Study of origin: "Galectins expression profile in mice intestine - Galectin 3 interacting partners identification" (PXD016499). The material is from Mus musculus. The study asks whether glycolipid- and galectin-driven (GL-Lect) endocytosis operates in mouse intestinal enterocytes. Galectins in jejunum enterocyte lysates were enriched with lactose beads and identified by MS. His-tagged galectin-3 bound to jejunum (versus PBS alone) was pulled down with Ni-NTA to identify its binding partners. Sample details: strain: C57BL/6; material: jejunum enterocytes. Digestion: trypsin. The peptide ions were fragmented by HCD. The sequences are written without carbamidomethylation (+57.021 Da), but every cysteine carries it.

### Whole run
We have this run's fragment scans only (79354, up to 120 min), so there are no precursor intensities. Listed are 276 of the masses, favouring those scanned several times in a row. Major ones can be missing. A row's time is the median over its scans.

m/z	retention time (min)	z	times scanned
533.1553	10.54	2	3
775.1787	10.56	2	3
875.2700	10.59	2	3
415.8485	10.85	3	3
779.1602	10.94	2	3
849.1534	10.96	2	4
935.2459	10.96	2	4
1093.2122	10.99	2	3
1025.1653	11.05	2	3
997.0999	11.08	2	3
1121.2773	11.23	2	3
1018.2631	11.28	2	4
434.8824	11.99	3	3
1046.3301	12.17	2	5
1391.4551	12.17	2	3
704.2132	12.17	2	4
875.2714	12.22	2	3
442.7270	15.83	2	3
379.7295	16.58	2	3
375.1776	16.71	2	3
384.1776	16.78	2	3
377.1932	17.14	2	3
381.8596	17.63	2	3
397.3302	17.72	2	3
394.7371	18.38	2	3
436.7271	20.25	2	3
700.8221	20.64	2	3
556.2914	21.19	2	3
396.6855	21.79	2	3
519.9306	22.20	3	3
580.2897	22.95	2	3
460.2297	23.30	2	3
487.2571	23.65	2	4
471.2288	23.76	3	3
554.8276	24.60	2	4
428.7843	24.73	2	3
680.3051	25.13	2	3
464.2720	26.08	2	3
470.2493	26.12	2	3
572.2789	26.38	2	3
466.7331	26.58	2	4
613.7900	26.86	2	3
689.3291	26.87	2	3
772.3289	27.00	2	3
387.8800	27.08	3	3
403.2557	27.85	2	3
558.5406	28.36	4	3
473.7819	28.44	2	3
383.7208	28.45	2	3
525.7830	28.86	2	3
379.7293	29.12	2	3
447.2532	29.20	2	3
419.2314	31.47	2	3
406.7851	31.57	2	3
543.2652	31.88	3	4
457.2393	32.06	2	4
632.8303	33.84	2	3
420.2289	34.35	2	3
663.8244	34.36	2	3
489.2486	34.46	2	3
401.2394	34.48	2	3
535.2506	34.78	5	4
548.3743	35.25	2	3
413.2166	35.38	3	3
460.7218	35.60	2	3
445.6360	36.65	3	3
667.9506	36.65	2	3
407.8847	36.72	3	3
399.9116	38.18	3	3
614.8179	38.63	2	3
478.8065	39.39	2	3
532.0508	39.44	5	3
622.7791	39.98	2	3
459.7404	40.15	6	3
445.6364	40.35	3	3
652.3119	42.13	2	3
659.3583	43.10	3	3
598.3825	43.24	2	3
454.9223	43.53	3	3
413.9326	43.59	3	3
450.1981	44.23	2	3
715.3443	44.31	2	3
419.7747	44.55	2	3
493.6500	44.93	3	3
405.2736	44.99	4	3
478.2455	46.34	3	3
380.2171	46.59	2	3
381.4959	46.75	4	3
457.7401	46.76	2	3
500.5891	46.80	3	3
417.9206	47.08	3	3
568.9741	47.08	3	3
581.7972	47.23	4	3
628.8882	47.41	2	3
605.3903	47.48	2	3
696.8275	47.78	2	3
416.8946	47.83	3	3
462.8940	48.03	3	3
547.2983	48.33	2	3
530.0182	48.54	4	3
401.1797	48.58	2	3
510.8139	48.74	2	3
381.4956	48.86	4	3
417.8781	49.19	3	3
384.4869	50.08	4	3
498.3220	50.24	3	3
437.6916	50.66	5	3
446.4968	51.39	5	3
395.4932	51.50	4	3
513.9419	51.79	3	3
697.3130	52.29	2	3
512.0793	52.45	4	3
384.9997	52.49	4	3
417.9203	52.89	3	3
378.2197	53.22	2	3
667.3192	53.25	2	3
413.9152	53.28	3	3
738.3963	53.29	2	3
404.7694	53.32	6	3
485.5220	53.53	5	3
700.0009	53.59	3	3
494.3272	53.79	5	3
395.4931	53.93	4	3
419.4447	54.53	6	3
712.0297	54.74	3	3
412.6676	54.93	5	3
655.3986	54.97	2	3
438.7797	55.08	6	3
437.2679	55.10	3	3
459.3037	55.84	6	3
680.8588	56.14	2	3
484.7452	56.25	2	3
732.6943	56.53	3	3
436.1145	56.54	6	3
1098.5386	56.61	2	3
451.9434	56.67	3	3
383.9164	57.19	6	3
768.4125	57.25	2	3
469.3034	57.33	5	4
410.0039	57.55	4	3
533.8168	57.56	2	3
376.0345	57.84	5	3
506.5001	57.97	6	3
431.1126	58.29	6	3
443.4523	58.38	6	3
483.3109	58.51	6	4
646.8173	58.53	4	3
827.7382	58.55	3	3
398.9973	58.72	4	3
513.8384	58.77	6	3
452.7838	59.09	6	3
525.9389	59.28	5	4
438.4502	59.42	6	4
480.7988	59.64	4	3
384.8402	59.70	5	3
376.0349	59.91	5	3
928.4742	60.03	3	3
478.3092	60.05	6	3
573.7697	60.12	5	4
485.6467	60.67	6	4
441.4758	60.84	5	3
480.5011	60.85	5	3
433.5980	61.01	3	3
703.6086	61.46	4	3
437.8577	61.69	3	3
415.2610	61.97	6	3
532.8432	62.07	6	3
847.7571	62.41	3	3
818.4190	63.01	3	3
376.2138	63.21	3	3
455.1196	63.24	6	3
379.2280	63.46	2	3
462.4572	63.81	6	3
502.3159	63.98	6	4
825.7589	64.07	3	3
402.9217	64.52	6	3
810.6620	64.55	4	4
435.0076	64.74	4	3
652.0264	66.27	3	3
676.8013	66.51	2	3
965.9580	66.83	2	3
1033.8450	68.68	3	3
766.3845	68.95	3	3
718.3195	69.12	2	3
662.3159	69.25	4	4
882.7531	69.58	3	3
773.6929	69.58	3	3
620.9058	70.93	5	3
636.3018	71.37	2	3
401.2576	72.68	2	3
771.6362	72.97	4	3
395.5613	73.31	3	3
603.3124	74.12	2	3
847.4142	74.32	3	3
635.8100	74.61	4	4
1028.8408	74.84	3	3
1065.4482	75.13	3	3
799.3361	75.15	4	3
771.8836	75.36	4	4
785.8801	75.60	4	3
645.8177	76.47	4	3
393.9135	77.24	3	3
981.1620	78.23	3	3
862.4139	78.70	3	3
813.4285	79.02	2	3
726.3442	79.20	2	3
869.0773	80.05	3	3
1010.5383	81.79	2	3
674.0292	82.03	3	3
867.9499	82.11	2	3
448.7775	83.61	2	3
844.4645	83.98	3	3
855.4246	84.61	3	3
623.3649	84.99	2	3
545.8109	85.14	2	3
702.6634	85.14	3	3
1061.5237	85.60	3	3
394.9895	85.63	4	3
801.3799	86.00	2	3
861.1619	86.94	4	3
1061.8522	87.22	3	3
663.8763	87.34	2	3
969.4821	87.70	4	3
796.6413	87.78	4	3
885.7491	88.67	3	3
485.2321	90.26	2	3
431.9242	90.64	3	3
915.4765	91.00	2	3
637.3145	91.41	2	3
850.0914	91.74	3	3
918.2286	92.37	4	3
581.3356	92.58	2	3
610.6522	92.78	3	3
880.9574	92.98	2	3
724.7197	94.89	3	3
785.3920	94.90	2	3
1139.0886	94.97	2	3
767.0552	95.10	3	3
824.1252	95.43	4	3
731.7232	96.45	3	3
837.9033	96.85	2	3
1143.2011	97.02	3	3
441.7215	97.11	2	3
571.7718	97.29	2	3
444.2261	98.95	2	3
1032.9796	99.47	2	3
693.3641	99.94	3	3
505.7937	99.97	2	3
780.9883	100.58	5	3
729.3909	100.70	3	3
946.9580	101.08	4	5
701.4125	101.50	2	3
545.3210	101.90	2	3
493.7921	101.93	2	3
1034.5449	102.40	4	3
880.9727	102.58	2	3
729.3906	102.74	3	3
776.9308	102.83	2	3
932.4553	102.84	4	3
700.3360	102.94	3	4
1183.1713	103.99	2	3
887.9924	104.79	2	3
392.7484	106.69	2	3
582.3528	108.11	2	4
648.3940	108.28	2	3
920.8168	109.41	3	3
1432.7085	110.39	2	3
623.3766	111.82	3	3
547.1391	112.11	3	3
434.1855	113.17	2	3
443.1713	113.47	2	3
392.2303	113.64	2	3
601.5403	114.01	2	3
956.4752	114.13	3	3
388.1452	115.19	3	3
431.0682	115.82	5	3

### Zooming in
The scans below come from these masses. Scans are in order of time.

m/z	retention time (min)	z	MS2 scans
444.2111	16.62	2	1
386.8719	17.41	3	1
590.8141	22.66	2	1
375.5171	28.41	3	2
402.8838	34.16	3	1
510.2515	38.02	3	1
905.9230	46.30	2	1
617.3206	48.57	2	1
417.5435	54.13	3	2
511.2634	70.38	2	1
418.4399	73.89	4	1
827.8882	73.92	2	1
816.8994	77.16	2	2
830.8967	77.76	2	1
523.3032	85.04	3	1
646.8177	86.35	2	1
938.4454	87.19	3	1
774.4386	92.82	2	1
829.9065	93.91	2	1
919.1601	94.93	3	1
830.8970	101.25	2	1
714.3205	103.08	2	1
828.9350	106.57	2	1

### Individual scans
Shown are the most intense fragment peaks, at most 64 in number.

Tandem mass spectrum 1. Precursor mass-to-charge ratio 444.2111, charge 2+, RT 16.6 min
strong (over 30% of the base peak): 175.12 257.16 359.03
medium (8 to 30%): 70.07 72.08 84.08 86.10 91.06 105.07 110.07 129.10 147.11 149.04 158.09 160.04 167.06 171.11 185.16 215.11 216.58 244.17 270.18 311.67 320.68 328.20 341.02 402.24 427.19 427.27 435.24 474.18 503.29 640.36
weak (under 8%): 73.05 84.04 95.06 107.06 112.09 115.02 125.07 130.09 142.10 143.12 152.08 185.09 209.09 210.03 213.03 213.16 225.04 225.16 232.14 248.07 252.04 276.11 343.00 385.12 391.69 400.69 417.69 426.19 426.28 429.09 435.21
Leading candidate: SCHTGLGR, confident
Fragment matches: 175.12 y1; 232.14 y2; 402.24 y4; 503.29 y5; 640.36 y6; 320.68 y6^2; 400.69 y7^2; 248.07 b2; 385.12 b3; 158.09 y1-NH3; 215.11 y2-NH3; 328.20 y3-NH3; 311.67 y6-H2O^2; 391.69 y7-H2O^2; 435.21 precursor-H2O^2; 86.10 immonium L/I; 110.07 immonium H; 112.09 immonium R-NH3

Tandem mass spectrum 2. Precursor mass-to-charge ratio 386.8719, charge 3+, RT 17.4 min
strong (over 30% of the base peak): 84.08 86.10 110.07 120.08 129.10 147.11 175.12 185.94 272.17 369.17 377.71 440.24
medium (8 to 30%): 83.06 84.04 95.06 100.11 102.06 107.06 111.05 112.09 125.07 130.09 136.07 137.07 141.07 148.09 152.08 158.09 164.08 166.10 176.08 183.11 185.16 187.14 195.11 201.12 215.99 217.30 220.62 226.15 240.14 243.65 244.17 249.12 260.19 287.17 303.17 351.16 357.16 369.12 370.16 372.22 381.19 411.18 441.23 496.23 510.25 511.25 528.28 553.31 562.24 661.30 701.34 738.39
Leading candidate: KEYNALHQR, confident
Fragment matches: 175.12 y1; 303.17 y2; 440.24 y3; 220.62 y3^2; 553.31 y4; 738.39 y6; 158.09 y1-NH3; 240.14 b2-H2O; 381.19 precursor-NH3^3; 84.04 immonium E-H2O; 86.10 immonium L/I; 110.07 immonium H; 112.09 immonium R-NH3; 136.07 immonium Y

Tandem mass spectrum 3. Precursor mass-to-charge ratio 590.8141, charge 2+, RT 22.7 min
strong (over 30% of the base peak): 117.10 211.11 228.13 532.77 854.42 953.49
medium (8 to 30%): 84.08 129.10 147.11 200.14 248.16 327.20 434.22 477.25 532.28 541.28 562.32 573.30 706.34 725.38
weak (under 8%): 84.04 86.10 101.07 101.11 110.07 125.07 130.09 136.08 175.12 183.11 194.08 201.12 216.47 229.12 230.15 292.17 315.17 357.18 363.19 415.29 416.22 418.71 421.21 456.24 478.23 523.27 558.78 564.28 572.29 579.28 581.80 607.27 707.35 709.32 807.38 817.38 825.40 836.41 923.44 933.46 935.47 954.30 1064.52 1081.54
Leading candidate: VQVEYKGETK, confident
Fragment matches: 147.11 y1; 248.16 y2; 434.22 y4; 562.32 y5; 725.38 y6; 363.19 y6^2; 854.42 y7; 953.49 y8; 477.25 y8^2; 541.28 y9^2; 228.13 b2; 327.20 b3; 456.24 b4; 933.46 b8; 129.10 y1-H2O; 130.09 y1-NH3; 230.15 y2-H2O; 416.22 y4-H2O; 836.41 y7-H2O; 418.71 y7-H2O^2; 1064.52 y9-NH3; 532.28 y9-H2O^2; 532.77 y9-NH3^2; 211.11 b2-NH3; 200.14 a2; 201.12 internal VE-CO; 229.12 internal VE; 292.17 internal YK; 315.17 internal KGE; 357.18 internal QVE; 421.21 internal EYK; 478.23 internal EYKG; 84.04 immonium E-H2O; 84.08 immonium K-NH3; 101.07 immonium Q; 101.11 immonium K; 136.08 immonium Y

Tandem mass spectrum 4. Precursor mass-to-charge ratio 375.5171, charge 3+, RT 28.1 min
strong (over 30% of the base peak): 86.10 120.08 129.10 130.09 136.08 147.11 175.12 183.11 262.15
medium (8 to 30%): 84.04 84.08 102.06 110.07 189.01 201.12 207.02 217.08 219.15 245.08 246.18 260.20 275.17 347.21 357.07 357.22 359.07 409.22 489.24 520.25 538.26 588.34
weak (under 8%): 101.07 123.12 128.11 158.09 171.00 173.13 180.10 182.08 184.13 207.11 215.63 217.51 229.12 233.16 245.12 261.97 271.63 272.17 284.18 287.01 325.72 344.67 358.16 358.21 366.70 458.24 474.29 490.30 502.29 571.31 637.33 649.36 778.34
Leading candidate: FPFSSTGEPR, tentative
Fragment matches: 175.12 y1; 272.17 y2; 458.24 y4; 245.12 y7^3; 489.24 y9^2; 158.09 y1-NH3; 271.63 y5-NH3^2; 84.04 immonium E-H2O; 102.06 immonium E; 120.08 immonium F

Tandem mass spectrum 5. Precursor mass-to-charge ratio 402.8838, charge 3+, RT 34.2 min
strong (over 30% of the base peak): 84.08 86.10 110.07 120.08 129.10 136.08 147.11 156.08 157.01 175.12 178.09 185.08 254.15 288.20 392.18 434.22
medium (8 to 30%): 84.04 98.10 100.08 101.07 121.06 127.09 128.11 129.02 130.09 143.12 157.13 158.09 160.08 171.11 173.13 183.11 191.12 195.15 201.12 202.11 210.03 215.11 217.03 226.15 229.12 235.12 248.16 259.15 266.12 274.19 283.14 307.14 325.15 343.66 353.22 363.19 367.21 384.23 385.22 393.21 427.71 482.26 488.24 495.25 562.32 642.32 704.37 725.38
Compared with scan 3, the neutral mass is about 26.02 Da heavier. The peaks in common include that scan's y1, y2, y4, y5, y6 and y6^2. Moved by the same mass: that scan's b2 to 254.15, b3 to 353.22, b4 to 482.26.
Leading candidate: [Delta:H(2)C(2)]-VQVEYKGETK, fairly confident
Fragment matches: 147.11 y1; 248.16 y2; 434.22 y4; 562.32 y5; 725.38 y6; 363.19 y6^2; 254.15 b2; 353.22 b3; 482.26 b4; 129.10 y1-H2O; 130.09 y1-NH3; 98.10 a1; 226.15 a2; 84.04 immonium E-H2O; 84.08 immonium K-NH3; 101.07 immonium Q; 136.08 immonium Y

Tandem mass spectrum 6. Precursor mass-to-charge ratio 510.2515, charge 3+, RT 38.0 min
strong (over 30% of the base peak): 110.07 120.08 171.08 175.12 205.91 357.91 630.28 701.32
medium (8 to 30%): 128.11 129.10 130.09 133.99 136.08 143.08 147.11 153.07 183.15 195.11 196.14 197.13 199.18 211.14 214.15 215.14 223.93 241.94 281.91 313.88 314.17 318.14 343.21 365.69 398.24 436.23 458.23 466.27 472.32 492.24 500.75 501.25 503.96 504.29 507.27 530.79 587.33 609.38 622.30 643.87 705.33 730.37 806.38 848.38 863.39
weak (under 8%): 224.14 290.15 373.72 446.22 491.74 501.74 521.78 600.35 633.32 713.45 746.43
Leading candidate: VEHFASQPEESLR, fairly confident
Fragment matches: 175.12 y1; 633.32 y5; 730.37 y6; 365.69 y6^2; 110.07 immonium H; 120.08 immonium F

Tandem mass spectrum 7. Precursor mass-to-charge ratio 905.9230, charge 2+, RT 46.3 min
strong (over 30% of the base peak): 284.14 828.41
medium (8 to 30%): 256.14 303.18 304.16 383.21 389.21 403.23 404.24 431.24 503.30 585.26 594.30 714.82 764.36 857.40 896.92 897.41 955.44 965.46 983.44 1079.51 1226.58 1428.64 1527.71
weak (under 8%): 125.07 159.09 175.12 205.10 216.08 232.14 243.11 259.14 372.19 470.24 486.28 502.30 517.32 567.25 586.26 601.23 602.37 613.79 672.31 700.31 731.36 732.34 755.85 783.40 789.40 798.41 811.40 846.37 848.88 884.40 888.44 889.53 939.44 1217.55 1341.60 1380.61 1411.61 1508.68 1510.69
Leading candidate: PWVSDFNHPHYQAGR, confident
Fragment matches: 175.12 y1; 232.14 y2; 303.18 y3; 431.24 y4; 594.30 y5; 731.36 y6; 828.41 y7; 965.46 y8; 1079.51 y9; 1226.58 y10; 613.79 y10^2; 1341.60 y11; 1428.64 y12; 714.82 y12^2; 1527.71 y13; 764.36 y13^2; 857.40 y14^2; 284.14 b2; 383.21 b3; 585.26 b5; 846.37 b7; 983.44 b8; 1217.55 b10; 1380.61 b11; 1508.68 b12; 1411.61 y12-NH3; 1510.69 y13-NH3; 755.85 y13-NH3^2; 848.88 y14-NH3^2; 567.25 b5-H2O; 256.14 a2; 955.44 a8; 896.92 precursor-H2O^2; 897.41 precursor-NH3^2; 159.09 immonium W

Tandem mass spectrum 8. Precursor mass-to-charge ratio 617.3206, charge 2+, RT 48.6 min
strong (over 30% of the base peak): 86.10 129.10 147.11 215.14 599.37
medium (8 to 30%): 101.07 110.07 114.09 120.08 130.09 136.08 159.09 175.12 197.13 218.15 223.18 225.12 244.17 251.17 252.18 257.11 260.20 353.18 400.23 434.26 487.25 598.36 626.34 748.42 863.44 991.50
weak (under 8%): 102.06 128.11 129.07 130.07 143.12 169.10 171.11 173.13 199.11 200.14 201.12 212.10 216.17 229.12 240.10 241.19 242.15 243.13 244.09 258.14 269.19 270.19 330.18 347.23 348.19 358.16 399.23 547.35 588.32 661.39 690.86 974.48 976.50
Leading candidate: ELQDSNLSSLK, confident
Fragment matches: 147.11 y1; 260.20 y2; 347.23 y3; 434.26 y4; 547.35 y5; 661.39 y6; 748.42 y7; 863.44 y8; 991.50 y9; 243.13 b2; 129.10 y1-H2O; 130.09 y1-NH3; 974.48 y9-NH3; 487.25 y9-H2O^2; 225.12 b2-H2O; 353.18 b3-H2O; 102.06 a1; 215.14 a2; 86.10 immonium L/I; 101.07 immonium Q

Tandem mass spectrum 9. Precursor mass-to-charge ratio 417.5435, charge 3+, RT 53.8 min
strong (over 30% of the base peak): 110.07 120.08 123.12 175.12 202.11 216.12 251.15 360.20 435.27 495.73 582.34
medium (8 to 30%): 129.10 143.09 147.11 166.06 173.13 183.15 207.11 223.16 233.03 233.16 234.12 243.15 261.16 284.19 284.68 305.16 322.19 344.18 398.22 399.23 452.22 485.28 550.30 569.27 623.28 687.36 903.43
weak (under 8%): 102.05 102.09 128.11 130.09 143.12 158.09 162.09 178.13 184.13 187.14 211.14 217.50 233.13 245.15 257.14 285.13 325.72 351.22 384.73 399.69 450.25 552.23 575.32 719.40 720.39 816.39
Leading candidate: IFSSEHDIFR, confident
Fragment matches: 175.12 y1; 322.19 y2; 435.27 y3; 550.30 y4; 687.36 y5; 344.18 y5^2; 816.39 y6; 903.43 y7; 452.22 y7^2; 495.73 y8^2; 569.27 y9^2; 261.16 b2; 158.09 y1-NH3; 305.16 y2-NH3; 243.15 b2-H2O; 233.16 a2; 102.05 immonium E; 110.07 immonium H; 120.08 immonium F

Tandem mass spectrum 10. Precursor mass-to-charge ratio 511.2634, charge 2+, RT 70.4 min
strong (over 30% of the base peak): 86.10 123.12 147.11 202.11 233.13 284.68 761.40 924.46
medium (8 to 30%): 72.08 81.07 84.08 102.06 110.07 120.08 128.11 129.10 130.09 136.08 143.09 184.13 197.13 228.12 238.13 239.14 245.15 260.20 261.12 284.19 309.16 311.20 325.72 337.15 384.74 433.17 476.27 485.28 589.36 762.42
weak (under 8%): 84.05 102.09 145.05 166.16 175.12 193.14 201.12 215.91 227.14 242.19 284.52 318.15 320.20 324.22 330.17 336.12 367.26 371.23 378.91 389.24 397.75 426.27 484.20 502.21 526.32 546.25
Leading candidate: PYGDISELK, confident
Fragment matches: 147.11 y1; 260.20 y2; 389.24 y3; 476.27 y4; 589.36 y5; 761.40 y7; 924.46 y8; 261.12 b2; 318.15 b3; 433.17 b4; 546.25 b5; 129.10 y1-H2O; 130.09 y1-NH3; 242.19 y2-H2O; 371.23 y3-H2O; 233.13 a2; 330.17 internal ISE; 336.12 internal YGD; 84.05 immonium E-H2O; 84.08 immonium K-NH3; 86.10 immonium L/I; 102.06 immonium E; 136.08 immonium Y

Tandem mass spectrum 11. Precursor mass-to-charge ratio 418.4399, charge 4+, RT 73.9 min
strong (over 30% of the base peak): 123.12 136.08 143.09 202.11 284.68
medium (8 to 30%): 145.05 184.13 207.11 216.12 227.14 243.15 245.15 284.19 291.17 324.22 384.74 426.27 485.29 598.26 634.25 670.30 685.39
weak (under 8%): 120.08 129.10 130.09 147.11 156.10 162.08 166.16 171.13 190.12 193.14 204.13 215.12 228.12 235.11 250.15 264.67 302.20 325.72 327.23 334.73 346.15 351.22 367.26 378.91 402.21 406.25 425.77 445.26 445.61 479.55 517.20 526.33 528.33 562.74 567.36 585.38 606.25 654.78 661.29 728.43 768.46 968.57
Leading candidate: YAPSGFYIASGDISGK plus a calcium ion in place of two protons (+37.947 Da), site not determined, tentative
Fragment matches: 147.11 y1; 204.13 y2; 291.17 y3; 670.30 y13^2; 235.11 b2; 129.10 y1-H2O; 130.09 y1-NH3; 661.29 y13-H2O^2; 207.11 a2; 120.08 immonium F; 136.08 immonium Y

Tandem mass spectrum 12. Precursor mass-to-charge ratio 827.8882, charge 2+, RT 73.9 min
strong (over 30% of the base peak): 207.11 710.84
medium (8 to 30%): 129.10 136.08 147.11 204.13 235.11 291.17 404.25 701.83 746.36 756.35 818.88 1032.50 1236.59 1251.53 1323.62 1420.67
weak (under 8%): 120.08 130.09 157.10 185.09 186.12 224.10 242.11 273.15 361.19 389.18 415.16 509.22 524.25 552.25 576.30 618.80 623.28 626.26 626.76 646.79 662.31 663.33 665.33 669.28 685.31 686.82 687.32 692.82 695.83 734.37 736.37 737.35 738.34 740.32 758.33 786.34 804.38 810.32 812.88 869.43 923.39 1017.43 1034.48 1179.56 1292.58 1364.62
Leading candidate: YAPSGFYIASGDISGK and a sodium ion in place of a proton (+21.982 Da), position not fixed by the fragments, fairly confident
Fragment matches: 147.11 y1; 204.13 y2; 291.17 y3; 404.25 y4; 685.31 y7; 756.35 y8; 869.43 y9; 1032.50 y10; 1179.56 y11; 1236.59 y12; 618.80 y12^2; 1323.62 y13; 662.31 y13^2; 1420.67 y14; 710.84 y14^2; 746.36 y15^2; 235.11 b2; 623.28 b6; 786.34 b7; 1251.53 b12; 1364.62 b13; 129.10 y1-H2O; 130.09 y1-NH3; 186.12 y2-H2O; 273.15 y3-H2O; 738.34 y8-H2O; 701.83 y14-H2O^2; 737.35 y15-H2O^2; 207.11 a2; 818.88 precursor-H2O^2; 157.10 internal PS-CO; 185.09 internal PS; 224.10 internal PSG-H2O; 242.11 internal PSG; 389.18 internal PSGF; 552.25 internal PSGFY; 665.33 internal PSGFYI; 120.08 immonium F; 136.08 immonium Y

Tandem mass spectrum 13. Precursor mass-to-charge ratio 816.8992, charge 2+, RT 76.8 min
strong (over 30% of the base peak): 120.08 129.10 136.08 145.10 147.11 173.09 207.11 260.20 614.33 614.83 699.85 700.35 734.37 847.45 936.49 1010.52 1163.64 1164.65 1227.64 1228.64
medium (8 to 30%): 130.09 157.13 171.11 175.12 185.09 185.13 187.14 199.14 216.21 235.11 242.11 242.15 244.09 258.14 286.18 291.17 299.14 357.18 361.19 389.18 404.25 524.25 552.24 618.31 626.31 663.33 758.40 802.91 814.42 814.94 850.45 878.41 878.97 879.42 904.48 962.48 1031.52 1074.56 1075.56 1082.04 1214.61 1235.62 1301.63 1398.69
Compared with scan 12, this peptide measures about 21.98 Da lighter. The peaks in common include scan 12's b2, y1, y3 and y4. Shifted by that mass: that scan's y7 to 663.33, y8 to 734.37, y9 to 847.45, y10 to 1010.52, y12 to 1214.61.
Leading candidate: YAPSGFYIASGDISGK, confident
Fragment matches: 147.11 y1; 291.17 y3; 404.25 y4; 663.33 y7; 734.37 y8; 847.45 y9; 1010.52 y10; 1214.61 y12; 1301.63 y13; 1398.69 y14; 699.85 y14^2; 235.11 b2; 129.10 y1-H2O; 130.09 y1-NH3; 207.11 a2; 242.11 internal PSG; 258.14 internal ISG; 389.18 internal PSGF; 552.24 internal PSGFY; 120.08 immonium F; 136.08 immonium Y; 700.35 y14^2 13C

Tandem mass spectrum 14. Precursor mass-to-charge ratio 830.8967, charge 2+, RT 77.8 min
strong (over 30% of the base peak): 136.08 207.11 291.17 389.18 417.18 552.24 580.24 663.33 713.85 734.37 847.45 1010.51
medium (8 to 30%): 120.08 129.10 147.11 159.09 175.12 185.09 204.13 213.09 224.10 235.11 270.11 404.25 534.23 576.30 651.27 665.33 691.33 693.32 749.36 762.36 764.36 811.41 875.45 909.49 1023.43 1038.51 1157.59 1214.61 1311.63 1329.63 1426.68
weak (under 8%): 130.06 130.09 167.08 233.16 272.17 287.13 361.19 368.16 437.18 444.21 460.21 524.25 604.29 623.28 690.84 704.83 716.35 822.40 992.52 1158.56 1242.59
Relative to scan 13, the neutral mass is about 28.00 Da heavier. Shared peaks include scan 13's y1, y3, y4, y7, y8, y9, y10 and y12. Shifted by that mass, divided by the ion's charge: that scan's y13 to 1329.63, y14 to 1426.68, y14^2 to 713.85.
Leading candidate: YAPS[Formyl]GFYIASGDISGK, fairly confident
Fragment matches: 147.11 y1; 204.13 y2; 291.17 y3; 404.25 y4; 576.30 y6; 663.33 y7; 734.37 y8; 847.45 y9; 1010.51 y10; 1157.59 y11; 1214.61 y12; 1329.63 y13; 1426.68 y14; 713.85 y14^2; 749.36 y15^2; 235.11 b2; 651.27 b6; 129.10 y1-H2O; 130.09 y1-NH3; 716.35 y8-H2O; 1311.63 y13-H2O; 704.83 y14-H2O^2; 207.11 a2; 623.28 a6; 185.09 internal PS[Formyl]-CO; 213.09 internal PS[Formyl]; 270.11 internal PS[Formyl]G; 368.16 internal GFY; 417.18 internal PS[Formyl]GF; 580.24 internal PS[Formyl]GFY; 693.32 internal PS[Formyl]GFYI; 120.08 immonium F; 136.08 immonium Y

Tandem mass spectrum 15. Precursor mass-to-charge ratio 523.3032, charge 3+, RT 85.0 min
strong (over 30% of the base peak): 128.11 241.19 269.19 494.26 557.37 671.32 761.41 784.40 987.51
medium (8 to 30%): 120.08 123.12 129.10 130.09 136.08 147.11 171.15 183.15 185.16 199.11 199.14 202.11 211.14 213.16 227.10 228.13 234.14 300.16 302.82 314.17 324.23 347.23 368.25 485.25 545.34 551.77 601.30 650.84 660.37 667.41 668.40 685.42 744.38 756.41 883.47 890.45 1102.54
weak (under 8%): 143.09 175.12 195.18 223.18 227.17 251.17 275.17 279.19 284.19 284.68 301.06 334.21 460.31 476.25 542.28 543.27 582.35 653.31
Leading candidate: [Acetyl]-KELEEIVQPIISK, leaning
Fragment matches: 147.11 y1; 234.14 y2; 347.23 y3; 460.31 y4; 557.37 y5; 279.19 y5^2; 685.42 y6; 300.16 b2; 542.28 b4; 671.32 b5; 883.47 b7; 129.10 y1-H2O; 130.09 y1-NH3; 667.41 y6-H2O; 668.40 y6-NH3; 334.21 y6-H2O^2; 653.31 b5-H2O; 324.23 internal PII

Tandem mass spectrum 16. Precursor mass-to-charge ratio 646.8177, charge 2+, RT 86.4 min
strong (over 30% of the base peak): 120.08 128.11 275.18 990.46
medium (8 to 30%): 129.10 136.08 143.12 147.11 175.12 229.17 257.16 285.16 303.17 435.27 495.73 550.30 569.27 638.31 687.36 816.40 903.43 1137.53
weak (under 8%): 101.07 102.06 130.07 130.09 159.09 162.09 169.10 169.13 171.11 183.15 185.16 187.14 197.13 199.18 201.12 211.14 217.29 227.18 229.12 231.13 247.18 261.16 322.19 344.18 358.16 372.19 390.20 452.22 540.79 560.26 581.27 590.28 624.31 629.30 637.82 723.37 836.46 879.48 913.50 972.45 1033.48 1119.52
Compared with scan 9, the neutral mass is about 42.01 Da heavier. Recurring here: that scan's y4, y5, y5^2, y6, y7, y7^2, y8^2 and y9^2. Moved by the same mass: scan 9's b2 to 303.17.
Leading candidate: [Acetyl]-IFSSEHDIFR, leaning
Fragment matches: 175.12 y1; 322.19 y2; 435.27 y3; 550.30 y4; 687.36 y5; 344.18 y5^2; 816.40 y6; 903.43 y7; 452.22 y7^2; 990.46 y8; 495.73 y8^2; 1137.53 y9; 569.27 y9^2; 303.17 b2; 390.20 b3; 972.45 y8-H2O; 1119.52 y9-H2O; 560.26 y9-H2O^2; 285.16 b2-H2O; 372.19 b3-H2O; 128.11 a1; 275.18 a2; 637.82 precursor-H2O^2; 201.12 internal DI-CO; 229.12 internal DI; 261.16 internal IF; 102.06 immonium E; 120.08 immonium F; 638.31 precursor-H2O^2 13C

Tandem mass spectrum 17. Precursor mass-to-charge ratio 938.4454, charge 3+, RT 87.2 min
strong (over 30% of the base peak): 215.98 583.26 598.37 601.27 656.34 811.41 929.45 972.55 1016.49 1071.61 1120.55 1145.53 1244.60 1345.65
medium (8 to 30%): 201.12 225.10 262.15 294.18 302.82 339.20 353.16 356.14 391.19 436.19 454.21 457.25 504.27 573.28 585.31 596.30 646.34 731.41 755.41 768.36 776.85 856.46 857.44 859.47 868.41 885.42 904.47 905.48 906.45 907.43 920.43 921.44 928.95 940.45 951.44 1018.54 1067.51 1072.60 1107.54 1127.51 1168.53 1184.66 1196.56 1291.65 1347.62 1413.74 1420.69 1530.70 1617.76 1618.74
Leading candidate: SHQTFPLQQESGQTVECTVAQYFK, confident
Fragment matches: 294.18 y2; 457.25 y3; 585.31 y4; 656.34 y5; 755.41 y6; 856.46 y7; 1016.49 y8; 1145.53 y9; 573.28 y9^2; 1244.60 y10; 1345.65 y11; 1617.76 y14; 225.10 b2; 353.16 b3; 454.21 b4; 601.27 b5; 811.41 b7; 1196.56 b10; 1127.51 y9-H2O; 436.19 b4-H2O; 583.26 b5-H2O; 776.85 b14-NH3^2; 201.12 internal TV; 339.20 internal PLQ; 596.30 internal PLQQE

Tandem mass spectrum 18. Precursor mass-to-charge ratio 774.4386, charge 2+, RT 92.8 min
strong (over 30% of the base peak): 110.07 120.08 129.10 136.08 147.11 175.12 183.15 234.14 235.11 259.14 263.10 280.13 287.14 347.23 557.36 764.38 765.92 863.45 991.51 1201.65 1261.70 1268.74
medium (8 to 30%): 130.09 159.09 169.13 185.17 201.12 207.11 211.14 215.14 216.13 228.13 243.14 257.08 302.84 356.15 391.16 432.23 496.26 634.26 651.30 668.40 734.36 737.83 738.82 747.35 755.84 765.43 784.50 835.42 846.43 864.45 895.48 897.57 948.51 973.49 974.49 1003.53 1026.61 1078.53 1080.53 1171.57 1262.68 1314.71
Leading candidate: KELEEIVQPIISK and a sodium ion in place of a proton (+21.982 Da), position not fixed by the fragments, fairly confident
Fragment matches: 147.11 y1; 234.14 y2; 347.23 y3; 557.36 y5; 784.50 y7; 897.57 y8; 1268.74 y11; 280.13 b2; 651.30 b5; 764.38 b6; 863.45 b7; 432.23 b7^2; 991.51 b8; 496.26 b8^2; 1201.65 b10; 129.10 y1-H2O; 130.09 y1-NH3; 216.13 y2-H2O; 668.40 y6-NH3; 263.10 b2-NH3; 747.35 b6-NH3; 846.43 b7-NH3; 973.49 b8-H2O; 974.49 b8-NH3; 765.43 precursor-H2O^2; 765.92 precursor-NH3^2; 183.15 internal PI-CO; 201.12 internal IS; 211.14 internal PI; 215.14 internal LE-CO; 228.13 internal VQ; 243.14 internal LE

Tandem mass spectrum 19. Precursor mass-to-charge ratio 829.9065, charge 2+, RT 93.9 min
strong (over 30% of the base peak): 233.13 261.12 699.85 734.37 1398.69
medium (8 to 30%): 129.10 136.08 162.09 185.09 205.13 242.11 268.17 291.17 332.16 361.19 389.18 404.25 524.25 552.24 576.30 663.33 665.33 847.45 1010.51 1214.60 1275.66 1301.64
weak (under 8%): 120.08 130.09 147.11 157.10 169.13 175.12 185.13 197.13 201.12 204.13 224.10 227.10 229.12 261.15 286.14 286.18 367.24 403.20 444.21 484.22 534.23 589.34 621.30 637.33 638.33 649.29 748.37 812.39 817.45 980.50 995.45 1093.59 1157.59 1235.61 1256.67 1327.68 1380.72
Relative to scan 13, this peptide measures about 26.01 Da heavier. Shared peaks include scan 13's y7, y8, y9, y10, y12, y13, y14 and y14^2. Moved by the same mass: that scan's b2 to 261.12.
Leading candidate: [Delta:H(2)C(2)]-YAPSGFYIASGDISGK, leaning
Fragment matches: 147.11 y1; 204.13 y2; 291.17 y3; 404.25 y4; 576.30 y6; 663.33 y7; 734.37 y8; 847.45 y9; 1010.51 y10; 1157.59 y11; 1214.60 y12; 1301.64 y13; 1398.69 y14; 699.85 y14^2; 261.12 b2; 649.29 b6; 129.10 y1-H2O; 130.09 y1-NH3; 484.22 b5-H2O; 162.09 a1; 233.13 a2; 621.30 a6; 157.10 internal PS-CO; 185.09 internal PS; 185.13 internal IA; 201.12 internal IS; 224.10 internal PSG-H2O; 229.12 internal DI; 242.11 internal PSG; 286.14 internal GDI; 389.18 internal PSGF; 552.24 internal PSGFY; 665.33 internal PSGFYI; 120.08 immonium F; 136.08 immonium Y

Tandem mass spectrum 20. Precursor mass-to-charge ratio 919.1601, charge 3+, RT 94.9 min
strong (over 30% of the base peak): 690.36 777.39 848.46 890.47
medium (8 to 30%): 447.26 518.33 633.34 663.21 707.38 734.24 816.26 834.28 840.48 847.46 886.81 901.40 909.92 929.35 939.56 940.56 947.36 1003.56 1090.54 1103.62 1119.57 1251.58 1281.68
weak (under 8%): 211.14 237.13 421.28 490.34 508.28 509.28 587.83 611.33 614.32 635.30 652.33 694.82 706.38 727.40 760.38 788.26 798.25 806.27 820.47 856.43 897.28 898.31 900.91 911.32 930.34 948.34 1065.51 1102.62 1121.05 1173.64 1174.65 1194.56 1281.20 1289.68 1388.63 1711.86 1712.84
Leading candidate: PPPLLPVAASTPILHGEFGSYPANGPR, fairly confident
Fragment matches: 611.33 y6; 1065.51 y10; 1194.56 y11; 1251.58 y12; 1388.63 y13; 694.82 y13^2; 1711.86 y16; 856.43 y16^2; 1119.57 y22^2; 1281.20 y25^2; 886.81 y26^3; 518.33 b5; 490.34 a5

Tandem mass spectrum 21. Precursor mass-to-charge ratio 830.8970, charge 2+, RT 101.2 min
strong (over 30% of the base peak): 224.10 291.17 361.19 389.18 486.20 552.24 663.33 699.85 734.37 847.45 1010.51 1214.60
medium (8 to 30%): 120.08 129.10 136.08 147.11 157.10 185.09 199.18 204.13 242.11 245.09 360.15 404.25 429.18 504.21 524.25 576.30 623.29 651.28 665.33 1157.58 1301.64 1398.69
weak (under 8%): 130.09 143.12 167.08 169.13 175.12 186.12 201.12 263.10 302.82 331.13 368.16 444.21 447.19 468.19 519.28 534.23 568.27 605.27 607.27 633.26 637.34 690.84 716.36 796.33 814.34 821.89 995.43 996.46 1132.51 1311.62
The same precursor as scan 14, but 23 min later. A modification may sit on another residue here, which would move the fragments between the two sites. Shared peaks include that scan's y4, y6, y7, y8, y9, y10, y11 and y12.
Leading candidate: [Formyl]-YAPSGFYIASGDISGK, fairly confident
Fragment matches: 147.11 y1; 204.13 y2; 291.17 y3; 404.25 y4; 519.28 y5; 576.30 y6; 663.33 y7; 734.37 y8; 847.45 y9; 1010.51 y10; 1157.58 y11; 1214.60 y12; 1301.64 y13; 1398.69 y14; 699.85 y14^2; 263.10 b2; 360.15 b3; 447.19 b4; 504.21 b5; 651.28 b6; 814.34 b7; 129.10 y1-H2O; 130.09 y1-NH3; 186.12 y2-H2O; 716.36 y8-H2O; 690.84 y14-H2O^2; 245.09 b2-H2O; 429.18 b4-H2O; 486.20 b5-H2O; 633.26 b6-H2O; 796.33 b7-H2O; 623.29 a6; 821.89 precursor-H2O^2; 157.10 internal PS-CO; 167.08 internal PS-H2O; 185.09 internal PS; 201.12 internal IS; 224.10 internal PSG-H2O; 242.11 internal PSG; 331.13 internal ASGD; 368.16 internal GFY; 389.18 internal PSGF; 552.24 internal PSGFY; 665.33 internal PSGFYI; 120.08 immonium F; 136.08 immonium Y

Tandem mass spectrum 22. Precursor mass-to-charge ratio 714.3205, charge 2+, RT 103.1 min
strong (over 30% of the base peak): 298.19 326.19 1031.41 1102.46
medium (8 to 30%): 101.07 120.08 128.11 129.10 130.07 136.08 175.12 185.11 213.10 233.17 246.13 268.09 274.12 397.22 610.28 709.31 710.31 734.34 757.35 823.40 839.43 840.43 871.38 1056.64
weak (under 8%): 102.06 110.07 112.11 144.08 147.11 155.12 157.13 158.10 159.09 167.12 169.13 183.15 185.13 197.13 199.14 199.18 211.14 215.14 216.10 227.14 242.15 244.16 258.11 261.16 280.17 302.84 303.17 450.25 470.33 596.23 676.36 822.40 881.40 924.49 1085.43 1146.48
Leading candidate: [Delta:H(2)C(2)]-LWACNFCFQR, leaning
Fragment matches: 175.12 y1; 303.17 y2; 450.25 y3; 610.28 y4; 757.35 y5; 871.38 y6; 1031.41 y7; 1102.46 y8; 326.19 b2; 397.22 b3; 1085.43 y8-NH3; 112.11 a1; 298.19 a2; 101.07 immonium Q; 120.08 immonium F; 159.09 immonium W

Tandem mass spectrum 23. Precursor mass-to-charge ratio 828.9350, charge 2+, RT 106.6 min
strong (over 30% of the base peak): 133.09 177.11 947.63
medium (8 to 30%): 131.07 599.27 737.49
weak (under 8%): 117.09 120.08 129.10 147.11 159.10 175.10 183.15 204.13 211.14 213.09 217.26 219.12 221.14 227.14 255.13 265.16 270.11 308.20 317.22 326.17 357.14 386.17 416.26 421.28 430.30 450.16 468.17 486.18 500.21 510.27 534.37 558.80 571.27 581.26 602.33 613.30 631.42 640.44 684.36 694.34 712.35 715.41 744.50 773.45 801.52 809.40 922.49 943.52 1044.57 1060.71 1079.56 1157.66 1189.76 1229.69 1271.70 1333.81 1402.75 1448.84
Leading candidate: [Delta:H(2)C(2)]-IDMNLTDLLGELQR, tentative
Fragment matches: 416.26 y3; 602.33 y5; 715.41 y6; 943.52 y8; 1044.57 y9; 1157.66 y10; 1271.70 y11; 1402.75 y12; 255.13 b2; 386.17 b3; 500.21 b4; 613.30 b5; 227.14 a2

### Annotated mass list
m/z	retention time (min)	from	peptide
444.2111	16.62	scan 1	SCHTGLGR
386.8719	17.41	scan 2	KEYNALHQR
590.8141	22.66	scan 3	VQVEYKGETK
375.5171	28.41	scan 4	FPFSSTGEPR (only a guess)
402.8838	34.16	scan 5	[Delta:H(2)C(2)]-VQVEYKGETK
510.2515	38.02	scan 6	VEHFASQPEESLR
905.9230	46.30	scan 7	PWVSDFNHPHYQAGR
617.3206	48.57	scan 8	ELQDSNLSSLK
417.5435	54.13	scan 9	IFSSEHDIFR
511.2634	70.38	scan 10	PYGDISELK
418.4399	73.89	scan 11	YAPSGFYIASGDISGK, carrying a calcium ion in place of two protons (+37.947 Da) at an undetermined site (only a guess)
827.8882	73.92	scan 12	YAPSGFYIASGDISGK with a sodium ion in place of a proton (+21.982 Da) (unlocalised)
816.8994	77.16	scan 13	YAPSGFYIASGDISGK
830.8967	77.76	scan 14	YAPS[Formyl]GFYIASGDISGK
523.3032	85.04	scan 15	[Acetyl]-KELEEIVQPIISK (uncertain)
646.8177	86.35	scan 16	[Acetyl]-IFSSEHDIFR (uncertain)
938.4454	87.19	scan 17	SHQTFPLQQESGQTVECTVAQYFK
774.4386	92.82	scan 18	KELEEIVQPIISK, carrying a sodium ion in place of a proton (+21.982 Da) at an undetermined site
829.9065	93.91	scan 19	[Delta:H(2)C(2)]-YAPSGFYIASGDISGK (uncertain)
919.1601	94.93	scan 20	PPPLLPVAASTPILHGEFGSYPANGPR
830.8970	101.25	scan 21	[Formyl]-YAPSGFYIASGDISGK
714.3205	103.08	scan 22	[Delta:H(2)C(2)]-LWACNFCFQR (uncertain)
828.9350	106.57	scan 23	[Delta:H(2)C(2)]-IDMNLTDLLGELQR (only a guess)